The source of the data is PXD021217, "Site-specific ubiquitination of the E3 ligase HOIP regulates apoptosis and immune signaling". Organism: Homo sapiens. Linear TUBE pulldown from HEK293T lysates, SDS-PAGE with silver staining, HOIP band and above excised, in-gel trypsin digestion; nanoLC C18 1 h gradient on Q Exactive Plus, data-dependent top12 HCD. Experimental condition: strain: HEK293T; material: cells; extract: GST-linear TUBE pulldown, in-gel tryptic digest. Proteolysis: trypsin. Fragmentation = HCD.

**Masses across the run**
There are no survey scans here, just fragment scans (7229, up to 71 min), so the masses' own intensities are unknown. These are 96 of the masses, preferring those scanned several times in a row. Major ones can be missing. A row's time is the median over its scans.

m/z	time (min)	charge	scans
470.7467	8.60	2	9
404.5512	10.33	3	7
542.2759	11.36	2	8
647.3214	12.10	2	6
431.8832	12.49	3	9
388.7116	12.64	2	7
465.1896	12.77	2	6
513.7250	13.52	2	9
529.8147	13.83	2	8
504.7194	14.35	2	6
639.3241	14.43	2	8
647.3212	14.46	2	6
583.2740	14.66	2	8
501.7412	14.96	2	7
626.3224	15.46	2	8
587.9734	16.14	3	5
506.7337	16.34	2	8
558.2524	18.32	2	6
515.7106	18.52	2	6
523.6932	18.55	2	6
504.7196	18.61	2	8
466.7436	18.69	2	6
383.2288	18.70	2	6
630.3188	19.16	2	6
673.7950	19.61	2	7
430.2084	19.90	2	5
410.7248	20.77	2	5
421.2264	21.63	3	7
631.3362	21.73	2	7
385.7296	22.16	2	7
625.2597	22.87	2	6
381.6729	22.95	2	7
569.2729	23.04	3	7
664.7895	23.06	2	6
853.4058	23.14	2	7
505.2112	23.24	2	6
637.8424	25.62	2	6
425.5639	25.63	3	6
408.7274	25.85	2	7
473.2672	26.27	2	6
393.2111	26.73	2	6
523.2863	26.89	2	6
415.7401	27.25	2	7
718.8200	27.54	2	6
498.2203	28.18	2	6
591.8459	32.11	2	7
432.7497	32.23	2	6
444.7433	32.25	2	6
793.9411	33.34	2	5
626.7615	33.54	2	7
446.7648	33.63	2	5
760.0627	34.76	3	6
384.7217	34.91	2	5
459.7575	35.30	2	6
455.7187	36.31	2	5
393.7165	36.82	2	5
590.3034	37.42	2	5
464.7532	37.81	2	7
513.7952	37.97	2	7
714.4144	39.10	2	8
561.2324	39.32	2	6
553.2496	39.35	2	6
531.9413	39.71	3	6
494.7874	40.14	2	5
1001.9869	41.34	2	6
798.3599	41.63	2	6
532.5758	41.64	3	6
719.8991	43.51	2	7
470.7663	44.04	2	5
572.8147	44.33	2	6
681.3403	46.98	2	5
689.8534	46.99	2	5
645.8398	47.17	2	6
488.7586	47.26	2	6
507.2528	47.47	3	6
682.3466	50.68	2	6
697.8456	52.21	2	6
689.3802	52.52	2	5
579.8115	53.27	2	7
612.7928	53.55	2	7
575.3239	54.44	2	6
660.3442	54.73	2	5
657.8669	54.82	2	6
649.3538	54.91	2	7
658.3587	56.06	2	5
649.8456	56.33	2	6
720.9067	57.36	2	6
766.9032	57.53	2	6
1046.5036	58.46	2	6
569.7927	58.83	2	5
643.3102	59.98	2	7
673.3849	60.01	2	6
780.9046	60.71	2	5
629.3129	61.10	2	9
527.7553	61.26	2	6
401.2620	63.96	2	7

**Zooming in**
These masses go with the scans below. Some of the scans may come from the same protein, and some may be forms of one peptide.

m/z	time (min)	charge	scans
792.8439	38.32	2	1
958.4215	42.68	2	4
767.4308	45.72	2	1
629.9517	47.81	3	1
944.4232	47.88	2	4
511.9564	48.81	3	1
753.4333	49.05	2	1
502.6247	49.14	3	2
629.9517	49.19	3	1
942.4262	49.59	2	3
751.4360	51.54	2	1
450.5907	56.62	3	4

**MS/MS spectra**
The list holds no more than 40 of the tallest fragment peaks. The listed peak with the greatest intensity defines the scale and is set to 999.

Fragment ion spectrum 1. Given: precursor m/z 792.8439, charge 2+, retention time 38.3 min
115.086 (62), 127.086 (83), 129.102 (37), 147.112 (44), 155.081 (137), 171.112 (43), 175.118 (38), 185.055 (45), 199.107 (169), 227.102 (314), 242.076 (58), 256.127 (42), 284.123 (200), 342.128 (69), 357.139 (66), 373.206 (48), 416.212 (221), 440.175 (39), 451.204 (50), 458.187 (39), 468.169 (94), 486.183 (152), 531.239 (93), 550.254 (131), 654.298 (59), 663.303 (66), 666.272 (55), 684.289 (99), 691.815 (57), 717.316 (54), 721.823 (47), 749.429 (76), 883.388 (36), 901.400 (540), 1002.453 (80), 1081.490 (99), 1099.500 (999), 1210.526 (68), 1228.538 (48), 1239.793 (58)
Fragment ions:
mz,ion
127.086,GP-CO internal
129.102,y1-H2O
147.112,y1
155.081,GP internal
171.112,PT-CO internal
185.055,b2-H2O
199.107,PT internal
227.102,PE internal
242.076,b3-H2O
284.123,GPE internal
357.139,b4
416.212,y4
451.204,y8++
458.187,a5
468.169,b5-H2O
486.183,b5
531.239,y5
550.254,y10++
654.298,y12-H2O++
663.303,y12++
666.272,b7-H2O
691.815,y13++
717.316,y6
883.388,y8-H2O
901.400,y8
1002.453,y9
1081.490,y10-H2O
1099.500,y10
1210.526,y11-H2O
1228.538,y11
Potential peptides:
* DSGPEPTPSWDGPDK	99%

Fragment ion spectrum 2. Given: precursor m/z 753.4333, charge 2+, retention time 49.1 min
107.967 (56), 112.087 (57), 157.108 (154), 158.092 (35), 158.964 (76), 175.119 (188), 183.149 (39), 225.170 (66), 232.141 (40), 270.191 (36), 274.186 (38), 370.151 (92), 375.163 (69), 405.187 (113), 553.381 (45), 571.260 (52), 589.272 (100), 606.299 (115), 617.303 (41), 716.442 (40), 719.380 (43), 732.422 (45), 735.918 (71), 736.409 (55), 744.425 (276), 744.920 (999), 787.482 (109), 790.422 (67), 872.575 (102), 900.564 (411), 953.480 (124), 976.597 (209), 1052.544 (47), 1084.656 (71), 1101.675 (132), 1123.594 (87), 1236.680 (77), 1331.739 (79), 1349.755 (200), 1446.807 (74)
Fragment ions:
mz,ion
112.087,Imm-R-NH3
157.108,y1-H2O
158.092,y1-NH3
175.119,y1
232.141,y2
270.191,b2
375.163,PSW[Trp->Kynurenin] internal
405.187,y3-NH3
553.381,b5
589.272,y5-NH3
606.299,y5
716.442,b6
719.380,y6
744.425,p-H2O++
744.920,p-NH3++
787.482,b7
790.422,y7
872.575,a8
900.564,b8
953.480,y8
1052.544,y9
1084.656,b10
1123.594,y10
1236.680,y11
1331.739,b12
1349.755,y12
Potential peptides:
* RLLAVYALPSW[Trp->Kynurenin]GR	90%

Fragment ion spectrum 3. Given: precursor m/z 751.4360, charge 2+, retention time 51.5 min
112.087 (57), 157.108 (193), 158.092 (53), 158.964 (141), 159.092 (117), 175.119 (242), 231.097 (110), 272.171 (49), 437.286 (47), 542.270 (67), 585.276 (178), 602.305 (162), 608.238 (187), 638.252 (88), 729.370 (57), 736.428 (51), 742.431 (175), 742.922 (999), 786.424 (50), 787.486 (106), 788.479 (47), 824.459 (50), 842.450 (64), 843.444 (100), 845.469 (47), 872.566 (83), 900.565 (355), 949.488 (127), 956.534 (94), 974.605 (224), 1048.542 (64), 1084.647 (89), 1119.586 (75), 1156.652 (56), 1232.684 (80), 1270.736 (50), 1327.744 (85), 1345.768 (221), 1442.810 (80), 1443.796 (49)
Relative to scan 2, this peptide measures about 3.99 Da lighter. Recurring here: that scan's b7, b8, b10 and y1. Moved by the same mass: scan 2's b12 to 1327.744, y5 to 602.305, y7 to 786.424, y8 to 949.488, y9 to 1048.542.
Fragment ions:
mz,ion
112.087,Imm-R-NH3
157.108,y1-H2O
158.092,y1-NH3
159.092,Imm-W
175.119,y1
437.286,b4-NH3
585.276,y5-NH3
602.305,y5
742.431,p-H2O++
742.922,p-NH3++
786.424,y7
787.486,b7
872.566,a8
900.565,b8
949.488,y8
1048.542,y9
1084.647,b10
1119.586,y10
1232.684,y11
1270.736,b11
1327.744,b12
1345.768,y12
Potential peptides:
* RLLAVYALPSWGR	99%

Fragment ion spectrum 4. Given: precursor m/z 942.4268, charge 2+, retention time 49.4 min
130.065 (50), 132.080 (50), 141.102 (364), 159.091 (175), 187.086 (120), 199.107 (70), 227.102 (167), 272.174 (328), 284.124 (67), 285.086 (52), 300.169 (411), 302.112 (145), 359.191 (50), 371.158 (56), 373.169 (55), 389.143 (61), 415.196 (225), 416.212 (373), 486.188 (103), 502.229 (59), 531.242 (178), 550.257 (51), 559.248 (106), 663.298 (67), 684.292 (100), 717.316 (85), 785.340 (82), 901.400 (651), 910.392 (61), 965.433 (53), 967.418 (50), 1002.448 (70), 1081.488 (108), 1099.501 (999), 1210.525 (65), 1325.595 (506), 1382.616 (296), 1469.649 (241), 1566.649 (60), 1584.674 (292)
Relative to scan 1, this peptide measures about 299.17 Da heavier. The peaks in common include that scan's y4, y5, y6, y8, y9, y10, y10++ and y12++. Shifted by that mass: that scan's b5 to 785.340 (b7 here).
Fragment ions:
mz,ion
159.091,Imm-W
199.107,PT internal
227.102,PE internal
272.174,a2
284.124,GPE internal
300.169,b2
302.112,WD internal
359.191,y3
389.143,WDS internal
415.196,b3
416.212,y4
502.229,b4
531.242,y5
550.257,y10++
559.248,b5
663.298,y12++
684.292,PTPSWD internal
717.316,y6
785.340,b7
901.400,y8
965.433,b9-H2O
1002.448,y9
1081.488,y10-H2O
1099.501,y10
1210.525,y11-H2O
1325.595,y12
1382.616,y13
1469.649,y14
1584.674,y15
Potential peptides:
* LWDSGPEPTPSWDGPDK	99%

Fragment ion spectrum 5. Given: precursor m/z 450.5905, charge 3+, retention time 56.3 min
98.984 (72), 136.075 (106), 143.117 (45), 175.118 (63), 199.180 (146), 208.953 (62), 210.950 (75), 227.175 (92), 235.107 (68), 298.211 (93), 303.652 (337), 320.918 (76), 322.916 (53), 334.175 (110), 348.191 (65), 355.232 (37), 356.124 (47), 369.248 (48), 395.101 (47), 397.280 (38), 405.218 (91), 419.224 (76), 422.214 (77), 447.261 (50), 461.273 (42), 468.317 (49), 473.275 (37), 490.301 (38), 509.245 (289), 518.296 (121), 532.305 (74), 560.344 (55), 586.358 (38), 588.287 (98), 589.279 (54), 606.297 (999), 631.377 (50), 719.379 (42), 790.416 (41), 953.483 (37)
Relative to scan 2, the neutral mass is about 156.10 Da lighter. Shared peaks include that scan's y1, y5, y6, y7 and y8. Moved by the same mass: that scan's b5 to 397.280 (b4 here), b6 to 560.344 (b5 here), b7 to 631.377 (b6 here).
Fragment ions:
mz,ion
136.075,Imm-Y
175.118,y1
199.180,a2
227.175,b2
235.107,YA internal
298.211,b3
303.652,y5++
334.175,AVY internal
348.191,YAL internal
397.280,b4
422.214,y3
447.261,LAVY internal
509.245,y4
560.344,b5
588.287,y5-H2O
606.297,y5
631.377,b6
719.379,y6
790.416,y7
953.483,y8
Potential peptides:
* LLAVYALPSW[Trp->Kynurenin]GR	90%

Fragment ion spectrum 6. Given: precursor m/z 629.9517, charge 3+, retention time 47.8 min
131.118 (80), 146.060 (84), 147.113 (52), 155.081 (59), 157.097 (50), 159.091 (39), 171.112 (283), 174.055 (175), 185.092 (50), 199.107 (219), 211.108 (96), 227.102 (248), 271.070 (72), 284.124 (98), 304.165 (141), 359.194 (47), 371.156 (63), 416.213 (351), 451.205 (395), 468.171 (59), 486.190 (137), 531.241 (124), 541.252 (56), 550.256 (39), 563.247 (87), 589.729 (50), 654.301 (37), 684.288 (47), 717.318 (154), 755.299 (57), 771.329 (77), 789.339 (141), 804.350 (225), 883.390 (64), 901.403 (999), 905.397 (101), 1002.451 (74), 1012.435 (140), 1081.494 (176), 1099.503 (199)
Relative to scan 4, this peptide measures about 3.99 Da heavier. Shared peaks include scan 4's y3, y4, y5, y6, y8, y9, y10 and y10++. Moved by the same mass: scan 4's b2 to 304.165, b5 to 563.247, b7 to 789.339.
Fragment ions:
mz,ion
147.113,y1
155.081,GP internal
157.097,PS-CO internal
159.091,Imm-W
171.112,PT-CO internal
185.092,PS internal
199.107,PT internal
227.102,PE internal
284.124,GPE internal
304.165,b2
359.194,y3
371.156,SGPE internal
416.213,y4
451.205,y8++
531.241,y5
541.252,y10-H2O++
550.256,y10++
563.247,b5
654.301,y12-H2O++
717.318,y6
771.329,b7-H2O
789.339,b7
804.350,y7
883.390,y8-H2O
901.403,y8
1002.451,y9
1081.494,y10-H2O
1099.503,y10
Potential peptides:
* LW[Trp->Kynurenin]DSGPEPTPSWDGPDK	90%

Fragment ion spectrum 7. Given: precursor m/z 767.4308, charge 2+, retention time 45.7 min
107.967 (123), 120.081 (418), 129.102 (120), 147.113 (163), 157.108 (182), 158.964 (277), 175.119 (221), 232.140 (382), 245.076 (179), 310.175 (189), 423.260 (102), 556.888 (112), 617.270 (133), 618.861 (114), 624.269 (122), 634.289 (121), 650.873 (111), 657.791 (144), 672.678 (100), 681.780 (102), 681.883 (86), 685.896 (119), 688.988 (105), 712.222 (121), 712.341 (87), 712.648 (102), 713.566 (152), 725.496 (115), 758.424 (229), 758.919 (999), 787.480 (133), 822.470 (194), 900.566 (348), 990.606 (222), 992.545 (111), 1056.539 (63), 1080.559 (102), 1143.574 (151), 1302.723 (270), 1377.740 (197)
Against scan 3, this peptide measures about 31.99 Da heavier. Recurring here: that scan's b7, b8 and y1. Moved by the same mass: scan 3's b11 to 1302.723, y5 to 634.289, y12 to 1377.740.
Fragment ions:
mz,ion
157.108,y1-H2O
175.119,y1
232.140,y2
617.270,y5-NH3
634.289,y5
758.424,p-H2O++
758.919,p-NH3++
787.480,b7
900.566,b8
1080.559,y9
1302.723,b11
1377.740,y12
Potential peptides:
* RLLAVYALPSW[Dioxidation]GR	85%

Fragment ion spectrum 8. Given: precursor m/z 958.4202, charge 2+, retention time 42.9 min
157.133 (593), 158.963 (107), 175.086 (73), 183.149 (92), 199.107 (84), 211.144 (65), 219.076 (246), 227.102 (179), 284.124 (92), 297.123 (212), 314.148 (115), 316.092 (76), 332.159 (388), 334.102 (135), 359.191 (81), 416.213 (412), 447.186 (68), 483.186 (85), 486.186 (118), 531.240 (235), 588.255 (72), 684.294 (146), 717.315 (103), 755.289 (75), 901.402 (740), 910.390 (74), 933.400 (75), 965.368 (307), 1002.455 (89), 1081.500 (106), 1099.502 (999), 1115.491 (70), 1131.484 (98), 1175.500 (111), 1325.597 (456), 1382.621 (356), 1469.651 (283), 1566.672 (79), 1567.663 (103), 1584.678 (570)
Against scan 4, the neutral mass is about 31.99 Da heavier. Recurring here: scan 4's y6, y8, y9, y10, y12, y13, y14 and y15. Shifted by that mass: that scan's b2 to 332.159, b3 to 447.186.
Fragment ions:
mz,ion
199.107,PT internal
227.102,PE internal
284.124,GPE internal
314.148,b2-H2O
332.159,b2
334.102,W[Dioxidation]D internal
359.191,y3
416.213,y4
447.186,b3
531.240,y5
684.294,PTPSWD internal
717.315,y6
901.402,y8
1002.455,y9
1081.500,y10-H2O
1099.502,y10
1325.597,y12
1382.621,y13
1469.651,y14
1566.672,y15-H2O
1567.663,y15-NH3
1584.678,y15
Potential peptides:
* LW[Dioxidation]DSGPEPTPSWDGPDK	90%

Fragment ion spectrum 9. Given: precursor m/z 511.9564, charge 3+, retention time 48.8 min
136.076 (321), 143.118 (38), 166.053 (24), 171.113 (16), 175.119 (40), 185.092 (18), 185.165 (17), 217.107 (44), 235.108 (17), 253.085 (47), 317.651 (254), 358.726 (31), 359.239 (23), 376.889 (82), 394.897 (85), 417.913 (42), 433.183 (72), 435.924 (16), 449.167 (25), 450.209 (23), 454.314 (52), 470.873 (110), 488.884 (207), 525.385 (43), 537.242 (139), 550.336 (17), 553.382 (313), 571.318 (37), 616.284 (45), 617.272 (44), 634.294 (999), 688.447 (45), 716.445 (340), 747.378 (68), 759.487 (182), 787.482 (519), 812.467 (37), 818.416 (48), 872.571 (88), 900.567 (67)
Same neutral mass as scan 7, in a different charge state, but 3 min later. Recurring here: scan 7's b7, b8, y1 and y5.
Fragment ions:
mz,ion
136.076,Imm-Y
143.118,AV-CO internal
171.113,AV internal
175.119,y1
185.092,PS internal
235.108,YA internal
317.651,y5++
358.726,b6++
433.183,y3-NH3
450.209,y3
454.314,b4
525.385,a5
537.242,y4
553.382,b5
616.284,y5-H2O
617.272,y5-NH3
634.294,y5
688.447,a6
716.445,b6
747.378,y6
759.487,a7
787.482,b7
818.416,y7
872.571,a8
900.567,b8
Potential peptides:
* RLLAVYALPSW[Dioxidation]GR	90%

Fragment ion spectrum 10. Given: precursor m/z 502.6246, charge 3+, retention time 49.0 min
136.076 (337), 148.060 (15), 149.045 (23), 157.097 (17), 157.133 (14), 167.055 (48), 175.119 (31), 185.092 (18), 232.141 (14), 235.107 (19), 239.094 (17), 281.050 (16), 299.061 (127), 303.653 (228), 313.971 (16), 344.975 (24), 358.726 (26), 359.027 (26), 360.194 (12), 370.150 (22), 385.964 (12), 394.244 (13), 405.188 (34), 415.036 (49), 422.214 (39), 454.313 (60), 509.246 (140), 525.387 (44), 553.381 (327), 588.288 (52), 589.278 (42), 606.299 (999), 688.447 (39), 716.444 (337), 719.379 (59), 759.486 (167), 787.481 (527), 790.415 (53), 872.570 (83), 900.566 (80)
The same neutral mass as scan 2, in a different charge state and at about the same time. The peaks in common include scan 2's b6, b7, b8, y1, y2, y5, y6 and y7.
Fragment ions:
mz,ion
136.076,Imm-Y
157.097,PS-CO internal
175.119,y1
185.092,PS internal
232.141,y2
235.107,YA internal
303.653,y5++
358.726,b6++
360.194,y6++
394.244,b7++
405.188,y3-NH3
422.214,y3
454.313,b4
509.246,y4
525.387,a5
553.381,b5
588.288,y5-H2O
606.299,y5
688.447,a6
716.444,b6
719.379,y6
759.486,a7
787.481,b7
790.415,y7
872.570,a8
900.566,b8
Potential peptides:
* RLLAVYALPSW[Trp->Kynurenin]GR	90%

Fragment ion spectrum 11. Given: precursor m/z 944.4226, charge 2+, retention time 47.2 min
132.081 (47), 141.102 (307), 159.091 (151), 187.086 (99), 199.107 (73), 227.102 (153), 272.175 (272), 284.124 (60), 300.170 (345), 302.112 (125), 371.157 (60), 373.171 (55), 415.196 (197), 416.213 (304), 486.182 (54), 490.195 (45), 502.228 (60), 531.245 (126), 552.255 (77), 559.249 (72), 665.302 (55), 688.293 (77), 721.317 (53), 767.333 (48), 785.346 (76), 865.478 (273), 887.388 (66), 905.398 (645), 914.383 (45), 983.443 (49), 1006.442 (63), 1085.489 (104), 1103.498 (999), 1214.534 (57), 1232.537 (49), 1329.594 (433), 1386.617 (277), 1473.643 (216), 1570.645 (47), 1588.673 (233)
Against scan 4, this peptide measures about 3.99 Da heavier. Recurring here: that scan's b2, b3, b4, b5, b7, y4 and y5. Moved by the same mass, divided by the ion's charge: scan 4's y6 to 721.317, y8 to 905.398, y9 to 1006.442, y10 to 1103.498, y10++ to 552.255.
Fragment ions:
mz,ion
159.091,Imm-W
199.107,PT internal
227.102,PE internal
272.175,a2
284.124,GPE internal
300.170,b2
302.112,WD internal
371.157,SGPE internal
415.196,b3
416.213,y4
490.195,PSW[Trp->Kynurenin]D internal
502.228,b4
531.245,y5
552.255,y10++
559.249,b5
665.302,y12++
688.293,PTPSW[Trp->Kynurenin]D internal
721.317,y6
767.333,b7-H2O
785.346,b7
887.388,y8-H2O
905.398,y8
983.443,b9
1006.442,y9
1085.489,y10-H2O
1103.498,y10
1214.534,y11-H2O
1232.537,y11
1329.594,y12
1386.617,y13
1473.643,y14
1588.673,y15
Potential peptides:
* LWDSGPEPTPSW[Trp->Kynurenin]DGPDK	90%

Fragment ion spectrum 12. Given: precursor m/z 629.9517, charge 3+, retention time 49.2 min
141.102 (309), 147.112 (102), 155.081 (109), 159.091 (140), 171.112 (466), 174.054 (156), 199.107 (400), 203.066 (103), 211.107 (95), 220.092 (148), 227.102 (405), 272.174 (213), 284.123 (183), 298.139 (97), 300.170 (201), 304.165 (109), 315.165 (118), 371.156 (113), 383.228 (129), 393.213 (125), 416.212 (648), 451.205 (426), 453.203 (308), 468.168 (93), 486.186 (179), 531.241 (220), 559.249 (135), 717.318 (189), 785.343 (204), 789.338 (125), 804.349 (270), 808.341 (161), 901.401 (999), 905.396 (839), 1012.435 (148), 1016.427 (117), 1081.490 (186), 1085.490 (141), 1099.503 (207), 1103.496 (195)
Fragment ions:
mz,ion
147.112,y1
159.091,Imm-W
284.123,GPE internal
304.165,b2
371.156,SGPE internal
416.212,y4
451.205,y8++
531.241,y5
717.318,y6
789.338,b7
804.349,y7
901.401,y8
1081.490,y10-H2O
1099.503,y10
Potential peptides:
* LW[Trp->Kynurenin]DSGPEPTPSWDGPDK	35%
* LWDSGPEPTPSW[Trp->Kynurenin]DGPDK	5%
The doubt is over which residue is modified.

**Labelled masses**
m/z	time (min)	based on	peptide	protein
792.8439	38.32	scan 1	DSGPEPTPSWDGPDK	RNF31
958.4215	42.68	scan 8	LW[Dioxidation]DSGPEPTPSWDGPDK	RNF31
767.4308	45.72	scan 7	RLLAVYALPSW[Dioxidation]GR	RNF31
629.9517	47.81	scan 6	LW[Trp->Kynurenin]DSGPEPTPSWDGPDK	RNF31
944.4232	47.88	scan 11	LWDSGPEPTPSW[Trp->Kynurenin]DGPDK	RNF31
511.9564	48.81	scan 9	RLLAVYALPSW[Dioxidation]GR	RNF31
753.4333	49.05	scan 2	RLLAVYALPSW[Trp->Kynurenin]GR	RNF31
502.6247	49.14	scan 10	RLLAVYALPSW[Trp->Kynurenin]GR	RNF31
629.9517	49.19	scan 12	LW[Trp->Kynurenin]DSGPEPTPSWDGPDK (only a guess)	RNF31, if the peptide is right
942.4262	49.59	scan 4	LWDSGPEPTPSWDGPDK	RNF31
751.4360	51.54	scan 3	RLLAVYALPSWGR	RNF31
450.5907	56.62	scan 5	LLAVYALPSW[Trp->Kynurenin]GR	RNF31

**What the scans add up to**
- Scans 1, 2, 3, 4, 5, 6, 7, 8, 9, 10 and 11: 4 peptides of E3 ubiquitin-protein ligase RNF31 (RNF31, Q96EP0). These scans cover residues 624-640 and 646-658 of its 1072 residues. Scan 12 may belong here too.